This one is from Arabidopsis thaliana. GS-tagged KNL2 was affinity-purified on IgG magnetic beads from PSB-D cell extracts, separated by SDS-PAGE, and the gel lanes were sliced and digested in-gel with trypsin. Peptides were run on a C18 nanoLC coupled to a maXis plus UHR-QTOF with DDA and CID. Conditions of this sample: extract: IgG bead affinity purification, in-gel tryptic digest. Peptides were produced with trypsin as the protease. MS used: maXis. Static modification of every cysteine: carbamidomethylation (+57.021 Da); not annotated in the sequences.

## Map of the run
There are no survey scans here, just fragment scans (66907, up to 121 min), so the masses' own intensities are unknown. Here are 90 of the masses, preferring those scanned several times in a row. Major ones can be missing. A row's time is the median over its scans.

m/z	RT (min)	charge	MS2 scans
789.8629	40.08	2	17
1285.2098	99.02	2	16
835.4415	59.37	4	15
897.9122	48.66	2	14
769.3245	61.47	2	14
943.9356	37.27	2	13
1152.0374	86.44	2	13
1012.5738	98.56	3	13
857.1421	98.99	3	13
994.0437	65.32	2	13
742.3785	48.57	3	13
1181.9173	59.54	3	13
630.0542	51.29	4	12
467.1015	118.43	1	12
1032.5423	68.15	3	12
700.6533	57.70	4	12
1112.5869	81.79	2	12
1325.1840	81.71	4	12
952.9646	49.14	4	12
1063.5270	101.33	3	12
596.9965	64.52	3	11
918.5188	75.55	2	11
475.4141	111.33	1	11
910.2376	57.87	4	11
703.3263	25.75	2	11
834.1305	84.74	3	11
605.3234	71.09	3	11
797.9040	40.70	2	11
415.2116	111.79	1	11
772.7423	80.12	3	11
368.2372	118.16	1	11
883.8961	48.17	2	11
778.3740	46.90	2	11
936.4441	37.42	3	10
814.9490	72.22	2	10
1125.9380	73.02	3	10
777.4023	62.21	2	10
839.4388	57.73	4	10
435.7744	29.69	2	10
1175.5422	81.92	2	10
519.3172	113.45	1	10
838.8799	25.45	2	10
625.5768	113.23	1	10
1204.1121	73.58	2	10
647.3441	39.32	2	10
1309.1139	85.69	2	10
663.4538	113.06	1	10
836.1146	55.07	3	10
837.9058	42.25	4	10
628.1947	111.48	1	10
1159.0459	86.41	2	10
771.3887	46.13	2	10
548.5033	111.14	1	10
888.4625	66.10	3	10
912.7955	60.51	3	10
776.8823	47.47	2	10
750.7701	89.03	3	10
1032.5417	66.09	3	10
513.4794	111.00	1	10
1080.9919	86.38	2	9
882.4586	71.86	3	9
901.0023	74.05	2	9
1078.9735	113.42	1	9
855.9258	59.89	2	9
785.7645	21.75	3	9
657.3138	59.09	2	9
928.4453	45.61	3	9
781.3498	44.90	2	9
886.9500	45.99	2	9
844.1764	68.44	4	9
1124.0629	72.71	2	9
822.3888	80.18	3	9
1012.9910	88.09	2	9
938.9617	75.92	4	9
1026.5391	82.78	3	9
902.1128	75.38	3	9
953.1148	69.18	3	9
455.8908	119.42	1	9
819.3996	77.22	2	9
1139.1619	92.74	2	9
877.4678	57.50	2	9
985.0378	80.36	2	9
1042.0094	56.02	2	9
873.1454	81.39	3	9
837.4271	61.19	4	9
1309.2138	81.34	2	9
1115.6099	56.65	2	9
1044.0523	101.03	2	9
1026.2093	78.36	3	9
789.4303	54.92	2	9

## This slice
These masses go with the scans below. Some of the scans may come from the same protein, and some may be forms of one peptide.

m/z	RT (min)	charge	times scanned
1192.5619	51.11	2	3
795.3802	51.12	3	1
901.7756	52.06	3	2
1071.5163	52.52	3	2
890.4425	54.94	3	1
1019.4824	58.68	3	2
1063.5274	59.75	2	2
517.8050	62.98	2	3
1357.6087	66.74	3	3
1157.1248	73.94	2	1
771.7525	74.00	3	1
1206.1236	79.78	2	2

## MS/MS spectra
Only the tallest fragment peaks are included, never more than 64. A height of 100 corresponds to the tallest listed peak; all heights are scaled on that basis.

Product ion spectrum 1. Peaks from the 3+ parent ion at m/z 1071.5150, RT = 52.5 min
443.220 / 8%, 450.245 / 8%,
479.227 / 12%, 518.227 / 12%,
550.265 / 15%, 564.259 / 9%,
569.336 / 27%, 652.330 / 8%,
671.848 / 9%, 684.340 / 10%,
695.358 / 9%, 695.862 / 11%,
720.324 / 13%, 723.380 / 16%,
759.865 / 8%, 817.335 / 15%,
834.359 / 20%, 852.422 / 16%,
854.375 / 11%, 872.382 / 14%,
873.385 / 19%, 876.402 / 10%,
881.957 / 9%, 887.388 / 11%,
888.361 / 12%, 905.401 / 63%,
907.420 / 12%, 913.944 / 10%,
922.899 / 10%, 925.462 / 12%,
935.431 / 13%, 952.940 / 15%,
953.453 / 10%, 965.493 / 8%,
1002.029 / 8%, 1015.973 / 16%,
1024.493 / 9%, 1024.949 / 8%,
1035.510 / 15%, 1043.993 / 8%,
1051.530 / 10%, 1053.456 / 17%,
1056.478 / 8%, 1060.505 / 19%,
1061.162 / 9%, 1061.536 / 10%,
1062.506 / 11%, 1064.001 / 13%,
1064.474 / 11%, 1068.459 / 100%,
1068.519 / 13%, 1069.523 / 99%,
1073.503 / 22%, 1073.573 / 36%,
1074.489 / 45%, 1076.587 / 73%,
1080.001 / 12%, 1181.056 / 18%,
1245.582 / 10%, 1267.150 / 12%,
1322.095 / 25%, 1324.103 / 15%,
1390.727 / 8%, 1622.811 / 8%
Peptide: RLEGIPM(+15.99)M(+15.99)VQGVYSDDPQAQLEATTQFR, 90%
Assignments:
y3+ 450.25
b5+ 569.34
y5+ 652.33
y12++ 695.36
y12++ iso1 695.86
y6+ 723.38
y7+ 852.42
y16++ 935.43
y8+ 965.49
b18-H2O++ 1015.97
b19++ 1060.51
y19-H2O++ 1068.52
b21++ 1181.06
b22++ 1245.58

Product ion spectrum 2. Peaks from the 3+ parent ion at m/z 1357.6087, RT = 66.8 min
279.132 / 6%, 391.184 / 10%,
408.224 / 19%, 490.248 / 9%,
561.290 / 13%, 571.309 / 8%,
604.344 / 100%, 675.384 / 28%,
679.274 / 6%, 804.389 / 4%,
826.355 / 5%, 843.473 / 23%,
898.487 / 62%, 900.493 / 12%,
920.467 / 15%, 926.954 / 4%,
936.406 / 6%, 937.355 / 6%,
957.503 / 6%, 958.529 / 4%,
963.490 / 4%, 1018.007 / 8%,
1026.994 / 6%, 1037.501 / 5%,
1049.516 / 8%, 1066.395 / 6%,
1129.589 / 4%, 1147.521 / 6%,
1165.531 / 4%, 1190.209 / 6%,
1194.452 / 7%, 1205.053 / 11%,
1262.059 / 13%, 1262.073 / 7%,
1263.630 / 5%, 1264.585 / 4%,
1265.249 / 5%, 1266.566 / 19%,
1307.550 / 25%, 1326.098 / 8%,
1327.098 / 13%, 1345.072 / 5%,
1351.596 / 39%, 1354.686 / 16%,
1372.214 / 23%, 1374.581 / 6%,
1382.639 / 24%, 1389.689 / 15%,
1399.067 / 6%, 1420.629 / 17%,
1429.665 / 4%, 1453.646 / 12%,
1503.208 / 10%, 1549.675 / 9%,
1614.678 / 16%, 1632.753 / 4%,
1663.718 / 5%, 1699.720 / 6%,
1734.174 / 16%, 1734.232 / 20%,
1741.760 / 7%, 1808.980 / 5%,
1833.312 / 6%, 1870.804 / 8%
Peptide: YWAEEEEEQILQDGGNDNSQQAFNFGNNPAAPVGGFK, 90%
Assignments:
y4+ 408.22
y6+ 604.34
y7+ 675.38
b5+ 679.27
y16++ 804.39
y9+ 843.47
b7+ 937.36
y10+ 957.50
b8+ 1066.40
y22++ 1147.52
b9+ 1194.45
y25++ 1262.07
b10+ 1307.55
y26++ 1326.10
precursor-H2O+++ 1351.60
y27++ 1382.64
y14+ 1389.69
b11+ 1420.63
y29++ 1503.21
b13+ 1663.72

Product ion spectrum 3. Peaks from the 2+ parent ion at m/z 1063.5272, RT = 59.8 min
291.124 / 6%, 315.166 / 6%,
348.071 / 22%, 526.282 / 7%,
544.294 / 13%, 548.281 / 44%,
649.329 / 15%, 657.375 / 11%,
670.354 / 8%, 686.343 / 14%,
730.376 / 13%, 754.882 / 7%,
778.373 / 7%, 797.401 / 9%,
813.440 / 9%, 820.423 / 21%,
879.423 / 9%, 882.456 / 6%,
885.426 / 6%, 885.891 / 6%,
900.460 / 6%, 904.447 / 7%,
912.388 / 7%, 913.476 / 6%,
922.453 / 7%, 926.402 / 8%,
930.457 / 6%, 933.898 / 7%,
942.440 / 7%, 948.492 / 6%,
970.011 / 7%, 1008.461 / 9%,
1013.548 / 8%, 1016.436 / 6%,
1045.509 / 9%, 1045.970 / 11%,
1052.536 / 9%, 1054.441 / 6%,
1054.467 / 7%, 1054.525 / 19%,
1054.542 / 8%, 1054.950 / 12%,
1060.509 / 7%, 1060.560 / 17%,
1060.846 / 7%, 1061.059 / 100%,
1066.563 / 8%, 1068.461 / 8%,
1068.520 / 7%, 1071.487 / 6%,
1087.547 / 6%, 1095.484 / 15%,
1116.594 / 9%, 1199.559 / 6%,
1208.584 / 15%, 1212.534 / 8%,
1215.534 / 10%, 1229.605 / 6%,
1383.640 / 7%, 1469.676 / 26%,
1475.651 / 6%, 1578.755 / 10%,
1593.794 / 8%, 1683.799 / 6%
Peptide: IELSTLSSSLSETETPFER, 99%
Assignments:
b5-H2O+ 526.28
b5+ 544.29
y4+ 548.28
y5+ 649.33
b6+ 657.38
y6+ 778.37
b8-H2O+ 813.44
y7+ 879.42
b9-H2O+ 900.46
y8+ 1008.46
b10-H2O+ 1013.55
precursor-H2O++ 1054.53
y9+ 1095.48
y10+ 1208.58
b12-H2O+ 1229.61
y13+ 1469.68
b15+ 1578.76
y15+ 1683.80

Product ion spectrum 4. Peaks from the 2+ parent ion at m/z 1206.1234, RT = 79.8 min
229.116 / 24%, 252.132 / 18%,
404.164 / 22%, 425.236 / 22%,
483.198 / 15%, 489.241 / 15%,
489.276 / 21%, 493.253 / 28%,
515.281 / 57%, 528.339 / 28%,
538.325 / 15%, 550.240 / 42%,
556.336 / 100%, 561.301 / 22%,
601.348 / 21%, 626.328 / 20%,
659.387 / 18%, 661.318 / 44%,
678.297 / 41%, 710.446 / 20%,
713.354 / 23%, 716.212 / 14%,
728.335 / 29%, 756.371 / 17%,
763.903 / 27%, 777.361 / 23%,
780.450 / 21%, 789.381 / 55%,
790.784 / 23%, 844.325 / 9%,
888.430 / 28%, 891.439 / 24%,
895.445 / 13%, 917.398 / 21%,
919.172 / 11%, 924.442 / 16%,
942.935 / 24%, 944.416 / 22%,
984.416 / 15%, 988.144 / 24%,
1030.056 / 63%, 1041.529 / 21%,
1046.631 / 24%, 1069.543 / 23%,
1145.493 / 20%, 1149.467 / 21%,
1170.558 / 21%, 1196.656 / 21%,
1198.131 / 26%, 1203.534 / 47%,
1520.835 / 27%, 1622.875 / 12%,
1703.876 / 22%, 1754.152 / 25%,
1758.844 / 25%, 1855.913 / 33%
Peptide: TLLDIPLWEIADLEQPSGTGDK, 60%; or other, 40%
Assignments:
a5+ 528.34
b5-H2O+ 538.33
b5+ 556.34
y7+ 661.32
y8+ 789.38
b14+ 1622.88
y17+ 1855.91

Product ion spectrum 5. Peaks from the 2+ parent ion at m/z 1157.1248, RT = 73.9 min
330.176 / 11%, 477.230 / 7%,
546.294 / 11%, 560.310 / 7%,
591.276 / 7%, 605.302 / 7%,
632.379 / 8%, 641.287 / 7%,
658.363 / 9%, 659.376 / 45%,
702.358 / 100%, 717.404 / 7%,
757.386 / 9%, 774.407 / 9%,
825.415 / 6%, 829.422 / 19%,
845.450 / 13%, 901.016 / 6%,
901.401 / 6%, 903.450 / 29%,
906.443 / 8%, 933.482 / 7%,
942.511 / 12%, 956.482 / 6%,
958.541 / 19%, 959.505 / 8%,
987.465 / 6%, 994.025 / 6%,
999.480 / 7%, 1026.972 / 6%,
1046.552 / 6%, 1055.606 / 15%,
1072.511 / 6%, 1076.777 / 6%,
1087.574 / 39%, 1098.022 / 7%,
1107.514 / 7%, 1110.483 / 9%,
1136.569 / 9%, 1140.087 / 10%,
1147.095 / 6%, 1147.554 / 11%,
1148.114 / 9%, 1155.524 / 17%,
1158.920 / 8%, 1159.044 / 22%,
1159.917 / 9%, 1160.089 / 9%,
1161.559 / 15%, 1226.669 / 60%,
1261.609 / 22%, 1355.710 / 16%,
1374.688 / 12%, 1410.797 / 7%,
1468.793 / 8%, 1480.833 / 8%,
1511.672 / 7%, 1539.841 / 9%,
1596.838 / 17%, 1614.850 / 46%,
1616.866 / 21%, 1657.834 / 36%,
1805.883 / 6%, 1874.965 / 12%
Peptide: NLVLNYGALEPLLAQLNENSK, 90%
Assignments:
y3-H2O+ 330.18
y4+ 477.23
y5+ 591.28
b7-NH3+ 757.39
b7+ 774.41
b8+ 845.45
y8+ 903.45
b9+ 958.54
y18++ 994.03
b10+ 1087.57
precursor-H2O++ 1148.11
y11+ 1226.67
y12+ 1355.71
b13+ 1410.80
y13+ 1468.79
y14+ 1539.84
y15+ 1596.84

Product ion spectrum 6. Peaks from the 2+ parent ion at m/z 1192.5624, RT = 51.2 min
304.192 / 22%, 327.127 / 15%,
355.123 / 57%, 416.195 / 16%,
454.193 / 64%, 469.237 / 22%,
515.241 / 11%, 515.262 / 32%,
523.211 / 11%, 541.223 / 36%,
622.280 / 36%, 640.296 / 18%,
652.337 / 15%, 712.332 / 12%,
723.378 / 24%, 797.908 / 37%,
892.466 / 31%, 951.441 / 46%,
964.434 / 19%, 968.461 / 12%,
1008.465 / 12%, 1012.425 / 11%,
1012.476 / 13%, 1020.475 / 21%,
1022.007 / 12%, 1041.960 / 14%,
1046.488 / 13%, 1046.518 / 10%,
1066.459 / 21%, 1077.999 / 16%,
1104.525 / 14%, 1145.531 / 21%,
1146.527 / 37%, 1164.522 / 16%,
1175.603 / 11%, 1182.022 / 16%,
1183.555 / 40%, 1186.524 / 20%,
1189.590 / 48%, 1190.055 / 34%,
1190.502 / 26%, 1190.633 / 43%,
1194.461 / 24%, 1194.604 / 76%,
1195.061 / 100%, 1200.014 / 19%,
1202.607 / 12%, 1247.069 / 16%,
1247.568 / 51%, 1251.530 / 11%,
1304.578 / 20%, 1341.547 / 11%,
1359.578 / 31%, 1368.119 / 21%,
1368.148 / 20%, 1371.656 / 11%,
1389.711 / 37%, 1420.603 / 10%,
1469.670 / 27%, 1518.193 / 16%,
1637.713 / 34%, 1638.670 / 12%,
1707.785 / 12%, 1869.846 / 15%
Peptide: MVQGVYSDDPQAQLEATTQFR, 90%
Assignments:
b4+ 416.20
b5+ 515.26
y5+ 652.34
y6+ 723.38
precursor-H2O++ 1183.56
y12+ 1389.71
y16+ 1869.85

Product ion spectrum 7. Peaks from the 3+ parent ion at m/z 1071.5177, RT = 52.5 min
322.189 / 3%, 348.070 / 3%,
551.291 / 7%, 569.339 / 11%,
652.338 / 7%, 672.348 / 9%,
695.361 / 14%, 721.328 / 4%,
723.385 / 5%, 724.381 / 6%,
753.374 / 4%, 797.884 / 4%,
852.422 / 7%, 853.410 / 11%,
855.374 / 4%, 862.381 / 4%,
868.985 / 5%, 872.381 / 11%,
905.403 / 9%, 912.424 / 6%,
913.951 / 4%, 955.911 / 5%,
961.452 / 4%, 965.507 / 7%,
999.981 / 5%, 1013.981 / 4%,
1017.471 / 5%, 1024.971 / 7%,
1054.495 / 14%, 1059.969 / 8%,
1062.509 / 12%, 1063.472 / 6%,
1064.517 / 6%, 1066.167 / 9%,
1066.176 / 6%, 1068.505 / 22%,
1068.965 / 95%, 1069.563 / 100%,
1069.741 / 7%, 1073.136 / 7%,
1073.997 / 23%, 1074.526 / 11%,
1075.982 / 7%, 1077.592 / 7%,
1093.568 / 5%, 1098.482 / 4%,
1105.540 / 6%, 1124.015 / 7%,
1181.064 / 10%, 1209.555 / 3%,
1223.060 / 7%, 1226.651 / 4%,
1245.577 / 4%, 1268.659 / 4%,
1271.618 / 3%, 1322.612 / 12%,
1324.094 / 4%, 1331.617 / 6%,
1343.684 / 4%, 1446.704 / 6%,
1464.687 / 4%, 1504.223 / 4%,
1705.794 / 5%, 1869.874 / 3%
Same precursor as scan 1 and at about the same time. The peaks in common include that scan's b5+, b21++, b22++, y5+, y6+, y7+, y8+ and y12++.
Peptide: RLEGIPM(+15.99)M(+15.99)VQGVYSDDPQAQLEATTQFR, 90%
Assignments:
y2+ 322.19
y4+ 551.29
b5+ 569.34
y5+ 652.34
b12++ 672.35
y12++ 695.36
y6+ 723.39
y7+ 852.42
b16++ 912.42
y8+ 965.51
b18++ 1024.97
y19-H2O++ 1068.51
y9+ 1093.57
b21++ 1181.06
b22++ 1245.58
y23++ 1322.61
b24++ 1331.62
b12+ 1343.68
y16+ 1869.87

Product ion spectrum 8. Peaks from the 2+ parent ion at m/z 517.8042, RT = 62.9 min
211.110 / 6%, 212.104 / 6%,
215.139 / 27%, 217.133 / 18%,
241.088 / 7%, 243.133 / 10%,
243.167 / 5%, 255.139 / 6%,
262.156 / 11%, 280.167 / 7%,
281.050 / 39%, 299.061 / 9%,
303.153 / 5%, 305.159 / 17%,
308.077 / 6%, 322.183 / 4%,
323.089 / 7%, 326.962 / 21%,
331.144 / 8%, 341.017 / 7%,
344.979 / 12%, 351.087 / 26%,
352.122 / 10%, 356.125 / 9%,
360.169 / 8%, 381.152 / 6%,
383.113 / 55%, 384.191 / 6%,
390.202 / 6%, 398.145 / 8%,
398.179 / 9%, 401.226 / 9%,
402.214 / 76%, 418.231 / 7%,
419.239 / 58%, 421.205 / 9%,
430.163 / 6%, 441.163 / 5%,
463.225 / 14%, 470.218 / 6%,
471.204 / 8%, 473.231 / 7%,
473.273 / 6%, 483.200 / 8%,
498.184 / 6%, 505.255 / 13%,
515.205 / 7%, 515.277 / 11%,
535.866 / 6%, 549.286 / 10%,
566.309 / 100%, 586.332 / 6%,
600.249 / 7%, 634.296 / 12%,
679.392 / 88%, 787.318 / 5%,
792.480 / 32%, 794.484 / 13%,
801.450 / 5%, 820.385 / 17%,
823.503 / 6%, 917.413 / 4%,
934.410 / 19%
Peptide: ELIIFPFR, 99%
Assignments:
a2+ 215.14
b2+ 243.13
y2-NH3+ 305.16
y2+ 322.18
y3-H2O+ 401.23
y3-NH3+ 402.21
y3+ 419.24
y4-NH3+ 549.29
y4+ 566.31
y5+ 679.39
y6+ 792.48

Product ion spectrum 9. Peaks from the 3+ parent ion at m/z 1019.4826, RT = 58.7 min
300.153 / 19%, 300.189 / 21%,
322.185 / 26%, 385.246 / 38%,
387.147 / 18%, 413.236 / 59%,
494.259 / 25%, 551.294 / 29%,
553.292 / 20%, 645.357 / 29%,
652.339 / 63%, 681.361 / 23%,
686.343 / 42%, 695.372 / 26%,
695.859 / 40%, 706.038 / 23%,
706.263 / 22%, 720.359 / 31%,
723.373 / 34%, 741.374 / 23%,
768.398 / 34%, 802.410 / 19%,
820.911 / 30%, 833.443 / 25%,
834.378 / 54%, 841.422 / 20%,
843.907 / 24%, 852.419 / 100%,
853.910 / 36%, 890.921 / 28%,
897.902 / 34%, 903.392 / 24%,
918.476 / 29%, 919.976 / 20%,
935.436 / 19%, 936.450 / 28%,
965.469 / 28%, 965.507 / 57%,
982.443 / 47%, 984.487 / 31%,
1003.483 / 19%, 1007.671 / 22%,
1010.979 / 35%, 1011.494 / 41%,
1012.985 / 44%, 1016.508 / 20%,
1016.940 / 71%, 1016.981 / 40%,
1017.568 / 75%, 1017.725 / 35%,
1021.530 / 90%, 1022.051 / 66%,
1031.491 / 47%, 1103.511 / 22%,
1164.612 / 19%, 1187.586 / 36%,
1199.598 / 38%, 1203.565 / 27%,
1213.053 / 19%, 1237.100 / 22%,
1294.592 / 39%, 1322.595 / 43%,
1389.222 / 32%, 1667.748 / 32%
Relative to scan 1, the neutral mass is about 156.10 Da lighter. Recurring here: that scan's y5+, y6+, y7+, y8+, y12++ and y16++. Shifted by that mass: that scan's b5+ to 413.24 (b4+ here).
Peptide: LEGIPM(+15.99)M(+15.99)VQGVYSDDPQAQLEATTQFR, 99%
Assignments:
b3+ 300.15
y2+ 322.19
a4+ 385.25
b4+ 413.24
y4+ 551.29
y5+ 652.34
y12-H2O++ 686.34
y12++ 695.37
y6+ 723.37
y7+ 852.42
y15++ 853.91
y16++ 935.44
y8+ 965.51
b9+ 1031.49
y10+ 1164.61
b11+ 1187.59
y23++ 1322.60
b15+ 1667.75

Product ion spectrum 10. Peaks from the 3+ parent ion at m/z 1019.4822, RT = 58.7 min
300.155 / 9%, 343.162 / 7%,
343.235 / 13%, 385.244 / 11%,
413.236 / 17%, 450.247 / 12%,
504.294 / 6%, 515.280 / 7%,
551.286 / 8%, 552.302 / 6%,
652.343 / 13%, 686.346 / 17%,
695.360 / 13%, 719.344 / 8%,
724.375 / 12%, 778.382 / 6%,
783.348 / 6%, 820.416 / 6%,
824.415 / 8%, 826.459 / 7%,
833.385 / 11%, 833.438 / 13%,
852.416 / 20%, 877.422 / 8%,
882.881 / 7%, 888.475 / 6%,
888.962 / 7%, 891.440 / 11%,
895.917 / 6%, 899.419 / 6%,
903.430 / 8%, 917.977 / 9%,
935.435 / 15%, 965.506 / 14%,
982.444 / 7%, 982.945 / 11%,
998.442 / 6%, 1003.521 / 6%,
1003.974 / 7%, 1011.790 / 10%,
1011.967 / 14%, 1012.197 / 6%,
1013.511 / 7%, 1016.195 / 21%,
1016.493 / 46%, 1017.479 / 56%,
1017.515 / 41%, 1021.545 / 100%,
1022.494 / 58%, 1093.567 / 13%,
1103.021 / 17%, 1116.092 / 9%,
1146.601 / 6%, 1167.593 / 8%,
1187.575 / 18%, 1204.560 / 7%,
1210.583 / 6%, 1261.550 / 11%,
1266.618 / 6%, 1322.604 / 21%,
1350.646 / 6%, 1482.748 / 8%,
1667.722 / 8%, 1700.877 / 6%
Same precursor as scan 9 and at about the same time. The peaks in common include that scan's b15+, y4+, y5+, y7+, y8+, y12++, y16++ and y23++.
Peptide: LEGIPM(+15.99)M(+15.99)VQGVYSDDPQAQLEATTQFR, 90%
Assignments:
b3+ 300.16
a4+ 385.24
b4+ 413.24
y3+ 450.25
y4+ 551.29
y5+ 652.34
y12-H2O++ 686.35
y12++ 695.36
y7+ 852.42
b8+ 903.43
y16++ 935.44
y8+ 965.51
y9+ 1093.57
y10-H2O+ 1146.60
b11+ 1187.58
y23++ 1322.60
b12+ 1350.65
b15+ 1667.72

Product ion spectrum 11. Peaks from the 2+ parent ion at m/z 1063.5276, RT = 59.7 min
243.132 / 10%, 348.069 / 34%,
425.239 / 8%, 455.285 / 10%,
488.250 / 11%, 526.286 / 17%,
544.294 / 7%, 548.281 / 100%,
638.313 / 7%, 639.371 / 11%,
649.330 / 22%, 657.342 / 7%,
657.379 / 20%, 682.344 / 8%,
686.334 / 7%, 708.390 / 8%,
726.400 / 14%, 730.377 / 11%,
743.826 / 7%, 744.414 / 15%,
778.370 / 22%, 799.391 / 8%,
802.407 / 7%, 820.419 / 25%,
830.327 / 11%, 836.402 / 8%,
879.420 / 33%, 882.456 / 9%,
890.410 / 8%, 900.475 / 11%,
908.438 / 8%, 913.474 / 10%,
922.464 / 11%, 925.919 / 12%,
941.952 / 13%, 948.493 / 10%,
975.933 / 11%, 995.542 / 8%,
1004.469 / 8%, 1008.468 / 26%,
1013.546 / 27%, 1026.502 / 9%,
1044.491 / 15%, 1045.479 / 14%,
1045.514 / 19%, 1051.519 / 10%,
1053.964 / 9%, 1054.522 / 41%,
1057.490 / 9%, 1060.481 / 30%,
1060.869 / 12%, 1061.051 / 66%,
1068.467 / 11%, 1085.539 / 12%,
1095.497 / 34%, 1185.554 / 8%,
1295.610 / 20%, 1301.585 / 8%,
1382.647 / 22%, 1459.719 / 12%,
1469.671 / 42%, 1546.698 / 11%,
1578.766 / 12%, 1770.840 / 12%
The same precursor as scan 3 and at about the same time. The peaks in common include that scan's b15+, y4+, y5+, y6+, y7+, y8+, y9+ and y13+.
Peptide: IELSTLSSSLSETETPFER, 99%
Assignments:
b2+ 243.13
b4-H2O+ 425.24
b5-H2O+ 526.29
b5+ 544.29
y4+ 548.28
b6-H2O+ 639.37
y5+ 649.33
b6+ 657.38
b7-H2O+ 726.40
b7+ 744.41
y6+ 778.37
y7+ 879.42
b9-H2O+ 900.48
y8+ 1008.47
b10-H2O+ 1013.55
precursor-H2O++ 1054.52
y9+ 1095.50
y11+ 1295.61
y12+ 1382.65
b14-H2O+ 1459.72
y13+ 1469.67
b15+ 1578.77
y16+ 1770.84

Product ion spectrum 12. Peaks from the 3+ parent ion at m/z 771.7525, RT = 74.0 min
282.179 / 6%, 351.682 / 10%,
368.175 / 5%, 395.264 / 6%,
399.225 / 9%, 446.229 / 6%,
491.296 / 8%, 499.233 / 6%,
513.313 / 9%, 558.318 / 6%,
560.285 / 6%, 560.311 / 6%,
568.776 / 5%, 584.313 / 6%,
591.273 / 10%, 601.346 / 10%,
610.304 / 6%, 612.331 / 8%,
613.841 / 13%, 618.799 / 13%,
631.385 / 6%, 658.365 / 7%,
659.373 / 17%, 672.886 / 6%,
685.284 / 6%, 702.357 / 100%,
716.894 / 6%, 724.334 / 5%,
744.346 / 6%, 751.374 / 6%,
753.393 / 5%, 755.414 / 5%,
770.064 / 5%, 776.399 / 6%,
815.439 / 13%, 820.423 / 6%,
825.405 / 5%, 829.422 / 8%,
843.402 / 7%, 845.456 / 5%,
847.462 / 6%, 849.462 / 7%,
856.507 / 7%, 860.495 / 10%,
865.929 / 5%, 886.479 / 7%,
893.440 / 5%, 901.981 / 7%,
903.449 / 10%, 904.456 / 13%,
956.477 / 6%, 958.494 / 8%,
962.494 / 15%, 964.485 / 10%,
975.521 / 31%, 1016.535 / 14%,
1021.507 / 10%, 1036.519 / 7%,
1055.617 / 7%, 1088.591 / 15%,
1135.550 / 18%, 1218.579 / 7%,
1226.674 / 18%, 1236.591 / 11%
The same neutral mass as scan 5, in a different charge state and at about the same time. The peaks in common include scan 5's b8+, y5+, y8+ and y11+.
Peptide: NLVLNYGALEPLLAQLNENSK, 90%
Assignments:
y5+ 591.27
y11++ 613.84
b8+ 845.46
y8+ 903.45
y9+ 1016.54
y11+ 1226.67

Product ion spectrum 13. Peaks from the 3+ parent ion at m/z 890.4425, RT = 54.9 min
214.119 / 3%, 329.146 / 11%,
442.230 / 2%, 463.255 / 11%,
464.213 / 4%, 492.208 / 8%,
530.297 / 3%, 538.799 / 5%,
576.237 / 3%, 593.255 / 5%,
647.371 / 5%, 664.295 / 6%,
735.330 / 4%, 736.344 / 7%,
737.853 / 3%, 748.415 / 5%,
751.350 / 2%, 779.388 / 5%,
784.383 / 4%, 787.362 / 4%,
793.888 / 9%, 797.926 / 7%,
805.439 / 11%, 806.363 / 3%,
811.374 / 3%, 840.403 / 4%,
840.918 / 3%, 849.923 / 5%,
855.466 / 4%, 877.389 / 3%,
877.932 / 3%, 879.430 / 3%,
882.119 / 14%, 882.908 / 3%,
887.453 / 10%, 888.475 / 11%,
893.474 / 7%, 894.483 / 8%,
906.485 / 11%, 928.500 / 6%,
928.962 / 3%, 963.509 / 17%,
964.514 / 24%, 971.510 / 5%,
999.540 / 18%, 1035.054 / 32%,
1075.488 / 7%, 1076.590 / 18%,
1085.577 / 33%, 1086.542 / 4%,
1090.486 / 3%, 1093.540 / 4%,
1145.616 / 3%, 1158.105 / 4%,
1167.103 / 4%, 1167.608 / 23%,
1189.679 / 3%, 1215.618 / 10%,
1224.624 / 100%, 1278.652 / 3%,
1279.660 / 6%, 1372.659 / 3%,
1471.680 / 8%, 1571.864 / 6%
Peptide: EGMM(+15.99)LQQQLPLGAGLDGPQTAAAVEK, 35%; or EGM(+15.99)MLQQQLPLGAGLDGPQTAAAVEK, 25%; or other, 40%
The site of the modification is ambiguous.
Assignments (top candidate):
y17++ 797.93
y10+ 971.51
b9+ 1075.49
y11+ 1086.54
y23-H2O++ 1167.61
b12-CH4SO+ 1278.65

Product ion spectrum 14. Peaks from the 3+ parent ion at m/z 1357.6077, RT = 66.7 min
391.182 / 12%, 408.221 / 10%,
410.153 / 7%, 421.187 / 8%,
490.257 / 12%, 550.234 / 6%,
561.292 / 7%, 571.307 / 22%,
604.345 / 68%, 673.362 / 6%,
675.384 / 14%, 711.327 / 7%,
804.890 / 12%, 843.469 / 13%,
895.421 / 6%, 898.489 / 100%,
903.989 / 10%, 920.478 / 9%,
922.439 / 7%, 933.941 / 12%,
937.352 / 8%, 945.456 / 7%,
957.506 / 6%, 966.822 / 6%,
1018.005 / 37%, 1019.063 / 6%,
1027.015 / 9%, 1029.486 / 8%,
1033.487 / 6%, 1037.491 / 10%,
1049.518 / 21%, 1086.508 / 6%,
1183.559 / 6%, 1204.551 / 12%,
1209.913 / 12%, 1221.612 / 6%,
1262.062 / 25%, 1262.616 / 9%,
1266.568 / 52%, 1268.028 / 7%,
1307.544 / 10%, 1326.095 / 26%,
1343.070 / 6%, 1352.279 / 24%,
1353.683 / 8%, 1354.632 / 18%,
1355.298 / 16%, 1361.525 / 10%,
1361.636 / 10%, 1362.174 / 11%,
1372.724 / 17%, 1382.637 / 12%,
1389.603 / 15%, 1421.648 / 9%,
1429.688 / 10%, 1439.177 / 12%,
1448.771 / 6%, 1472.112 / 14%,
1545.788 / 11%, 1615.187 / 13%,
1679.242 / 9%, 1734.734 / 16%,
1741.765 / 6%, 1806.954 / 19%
Same precursor as scan 2 and at about the same time. Recurring here: that scan's y4+, y6+, y7+, y9+, y10+, y25++, y26++ and y27++.
Peptide: YWAEEEEEQILQDGGNDNSQQAFNFGNNPAAPVGGFK, 90%
Assignments:
y4+ 408.22
b3+ 421.19
b4+ 550.23
y6+ 604.35
y7+ 675.38
y9+ 843.47
b7+ 937.35
y10+ 957.51
y24++ 1204.55
y25++ 1262.06
b10+ 1307.54
y26++ 1326.10
y27++ 1382.64
y28++ 1439.18

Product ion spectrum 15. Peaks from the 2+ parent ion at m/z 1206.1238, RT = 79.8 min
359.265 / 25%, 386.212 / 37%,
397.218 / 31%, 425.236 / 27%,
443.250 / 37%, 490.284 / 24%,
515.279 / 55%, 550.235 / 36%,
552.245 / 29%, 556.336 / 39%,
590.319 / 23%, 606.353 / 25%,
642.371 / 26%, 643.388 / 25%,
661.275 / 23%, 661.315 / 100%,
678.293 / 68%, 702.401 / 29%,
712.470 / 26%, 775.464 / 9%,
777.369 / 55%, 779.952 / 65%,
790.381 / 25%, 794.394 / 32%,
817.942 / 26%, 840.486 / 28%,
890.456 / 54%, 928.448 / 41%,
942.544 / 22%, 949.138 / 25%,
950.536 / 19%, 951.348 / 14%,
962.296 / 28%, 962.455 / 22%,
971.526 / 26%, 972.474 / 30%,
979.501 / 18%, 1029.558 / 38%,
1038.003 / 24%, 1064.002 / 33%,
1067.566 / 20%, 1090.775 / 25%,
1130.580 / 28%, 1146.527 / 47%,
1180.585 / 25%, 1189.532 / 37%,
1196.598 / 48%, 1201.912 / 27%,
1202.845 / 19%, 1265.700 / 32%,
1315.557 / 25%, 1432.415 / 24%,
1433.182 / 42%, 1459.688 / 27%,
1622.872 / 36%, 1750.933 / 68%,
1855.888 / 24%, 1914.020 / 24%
Peptide: TLLDIPLWEIADLEQPSGTGDK, 90%
Assignments:
b4-H2O+ 425.24
b4+ 443.25
b5+ 556.34
y7+ 661.32
y17++ 928.45
y11+ 1146.53
b11+ 1265.70
y14+ 1459.69
b14+ 1622.87
b15+ 1750.93
y17+ 1855.89

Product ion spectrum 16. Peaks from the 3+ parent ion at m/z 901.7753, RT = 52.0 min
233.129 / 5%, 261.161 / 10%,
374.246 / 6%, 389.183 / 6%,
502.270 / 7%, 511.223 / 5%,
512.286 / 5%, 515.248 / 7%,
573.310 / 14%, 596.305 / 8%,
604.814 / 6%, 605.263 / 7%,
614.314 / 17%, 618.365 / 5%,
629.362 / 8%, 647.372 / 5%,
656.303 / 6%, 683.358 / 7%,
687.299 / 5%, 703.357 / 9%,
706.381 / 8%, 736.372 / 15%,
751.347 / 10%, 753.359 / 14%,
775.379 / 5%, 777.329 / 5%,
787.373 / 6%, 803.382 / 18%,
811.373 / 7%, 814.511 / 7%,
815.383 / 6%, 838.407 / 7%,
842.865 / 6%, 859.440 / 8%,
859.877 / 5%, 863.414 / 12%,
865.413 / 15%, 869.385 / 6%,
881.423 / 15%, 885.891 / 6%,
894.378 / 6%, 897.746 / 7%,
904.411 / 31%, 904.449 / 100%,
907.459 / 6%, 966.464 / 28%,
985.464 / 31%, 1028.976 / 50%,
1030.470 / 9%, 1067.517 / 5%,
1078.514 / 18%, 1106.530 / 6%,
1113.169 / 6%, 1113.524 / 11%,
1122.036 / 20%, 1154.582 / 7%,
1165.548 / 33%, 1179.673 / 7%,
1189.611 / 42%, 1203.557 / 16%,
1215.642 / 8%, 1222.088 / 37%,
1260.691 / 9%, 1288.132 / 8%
Peptide: FLLSSVSPASSVSQGLDTEN(+0.98)GNSLHR, 70%; or other, 30%
Assignments:
b2+ 261.16
b3+ 374.25
y4+ 512.29
b6-H2O+ 629.36
b6+ 647.37
y6+ 683.36
y19++ 985.46
y20++ 1028.98
y21++ 1078.51
y22-NH3++ 1113.52
y22++ 1122.04
y23++ 1165.55
y24++ 1222.09

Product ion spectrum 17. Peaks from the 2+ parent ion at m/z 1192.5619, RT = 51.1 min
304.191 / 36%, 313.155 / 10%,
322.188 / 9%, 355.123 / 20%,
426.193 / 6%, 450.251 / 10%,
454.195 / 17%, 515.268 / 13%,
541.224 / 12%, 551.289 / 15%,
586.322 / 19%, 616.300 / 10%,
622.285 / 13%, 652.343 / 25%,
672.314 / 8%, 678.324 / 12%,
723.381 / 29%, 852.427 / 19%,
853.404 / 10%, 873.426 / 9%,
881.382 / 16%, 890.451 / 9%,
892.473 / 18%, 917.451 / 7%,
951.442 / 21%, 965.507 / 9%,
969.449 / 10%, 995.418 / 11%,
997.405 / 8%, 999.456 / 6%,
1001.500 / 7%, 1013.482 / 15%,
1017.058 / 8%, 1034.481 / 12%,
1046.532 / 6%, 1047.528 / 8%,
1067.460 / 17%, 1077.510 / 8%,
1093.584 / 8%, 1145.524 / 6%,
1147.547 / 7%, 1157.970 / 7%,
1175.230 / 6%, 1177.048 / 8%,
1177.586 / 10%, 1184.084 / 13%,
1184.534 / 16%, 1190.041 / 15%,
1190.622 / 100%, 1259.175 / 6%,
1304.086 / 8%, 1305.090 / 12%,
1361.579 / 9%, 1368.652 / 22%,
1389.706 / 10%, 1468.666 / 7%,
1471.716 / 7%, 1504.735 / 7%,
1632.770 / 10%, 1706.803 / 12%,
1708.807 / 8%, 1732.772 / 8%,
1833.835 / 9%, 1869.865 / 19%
The same precursor as scan 6 and at about the same time. Recurring here: scan 6's b5+, y5+, y6+, y12+ and y16+.
Peptide: MVQGVYSDDPQAQLEATTQFR, 99%
Assignments:
y2+ 322.19
y3+ 450.25
b5+ 515.27
y4+ 551.29
y5+ 652.34
b6+ 678.32
y6+ 723.38
y7+ 852.43
y8+ 965.51
b9+ 995.42
y18++ 1013.48
y19++ 1077.51
y12+ 1389.71
y13+ 1504.74
y15+ 1706.80
b16+ 1732.77
b17+ 1833.84
y16+ 1869.87

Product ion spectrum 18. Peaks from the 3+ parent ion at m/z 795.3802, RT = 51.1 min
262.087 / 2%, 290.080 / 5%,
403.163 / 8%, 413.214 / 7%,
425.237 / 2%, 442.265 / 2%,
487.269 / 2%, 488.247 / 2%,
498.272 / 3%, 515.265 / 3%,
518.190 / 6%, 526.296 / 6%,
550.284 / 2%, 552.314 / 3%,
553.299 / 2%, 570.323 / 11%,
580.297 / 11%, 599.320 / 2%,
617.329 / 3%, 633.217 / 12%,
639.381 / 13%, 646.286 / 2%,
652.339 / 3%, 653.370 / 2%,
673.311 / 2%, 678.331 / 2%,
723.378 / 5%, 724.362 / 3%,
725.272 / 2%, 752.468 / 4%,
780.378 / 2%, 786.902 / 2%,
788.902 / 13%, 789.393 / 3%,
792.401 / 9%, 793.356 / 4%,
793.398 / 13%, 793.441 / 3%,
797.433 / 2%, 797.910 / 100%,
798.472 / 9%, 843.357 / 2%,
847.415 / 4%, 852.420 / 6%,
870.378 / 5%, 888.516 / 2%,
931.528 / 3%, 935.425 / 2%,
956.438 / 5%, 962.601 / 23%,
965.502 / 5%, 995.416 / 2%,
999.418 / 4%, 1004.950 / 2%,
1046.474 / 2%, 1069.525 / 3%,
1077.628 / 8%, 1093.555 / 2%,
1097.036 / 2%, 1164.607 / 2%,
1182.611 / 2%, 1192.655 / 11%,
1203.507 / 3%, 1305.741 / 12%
The same neutral mass as scan 6, at another charge and at about the same time. Shared peaks include that scan's b5+, y5+ and y6+.
Peptide: MVQGVYSDDPQAQLEATTQFR, 90%
Assignments:
a5+ 487.27
b5+ 515.27
y5+ 652.34
b6+ 678.33
y6+ 723.38
y7+ 852.42
y16++ 935.43
y8+ 965.50
b9+ 995.42
y18-NH3++ 1004.95
y9+ 1093.56
y10+ 1164.61
b11-NH3+ 1203.51

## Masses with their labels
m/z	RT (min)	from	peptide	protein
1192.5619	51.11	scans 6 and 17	MVQGVYSDDPQAQLEATTQFR	IMPA4
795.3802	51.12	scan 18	MVQGVYSDDPQAQLEATTQFR	IMPA4
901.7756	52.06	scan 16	FLLSSVSPASSVSQGLDTEN(+0.98)GNSLHR (uncertain)	hypothetical protein (A0A7G2E586), if the peptide is right
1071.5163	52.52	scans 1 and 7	RLEGIPM(+15.99)M(+15.99)VQGVYSDDPQAQLEATTQFR	IMPA4
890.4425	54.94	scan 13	EGMM(+15.99)LQQQLPLGAGLDGPQTAAAVEK (only a guess)	IMPA4, if the peptide is right
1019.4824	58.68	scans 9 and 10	LEGIPM(+15.99)M(+15.99)VQGVYSDDPQAQLEATTQFR	IMPA4
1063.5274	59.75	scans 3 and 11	IELSTLSSSLSETETPFER	hypothetical protein (A0A7G2E586)
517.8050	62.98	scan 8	ELIIFPFR	hypothetical protein (A0A7G2E586)
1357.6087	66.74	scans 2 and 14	YWAEEEEEQILQDGGNDNSQQAFNFGNNPAAPVGGFK	IMPA4
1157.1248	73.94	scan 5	NLVLNYGALEPLLAQLNENSK	IMPA4
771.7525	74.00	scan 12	NLVLNYGALEPLLAQLNENSK	IMPA4
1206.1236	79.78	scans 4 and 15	TLLDIPLWEIADLEQPSGTGDK	hypothetical protein (A0A7G2E586)

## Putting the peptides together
- Scans 1, 2, 5, 6, 7, 9, 10, 12, 14, 17 and 18: 5 peptides of Importin subunit alpha-4 (IMPA4, O80480). These scans cover residues 77-104, 201-221 and 500-536 of its 538 residues. Scan 13 may belong here too.
- Scans 3, 8, 11 and 15: 3 peptides of hypothetical protein (AT9943_LOCUS6284, A0A7G2E586). These scans cover residues 13-31, 530-551 and 642-649 of its 1209 residues. Scans 4 and 16 may belong here too.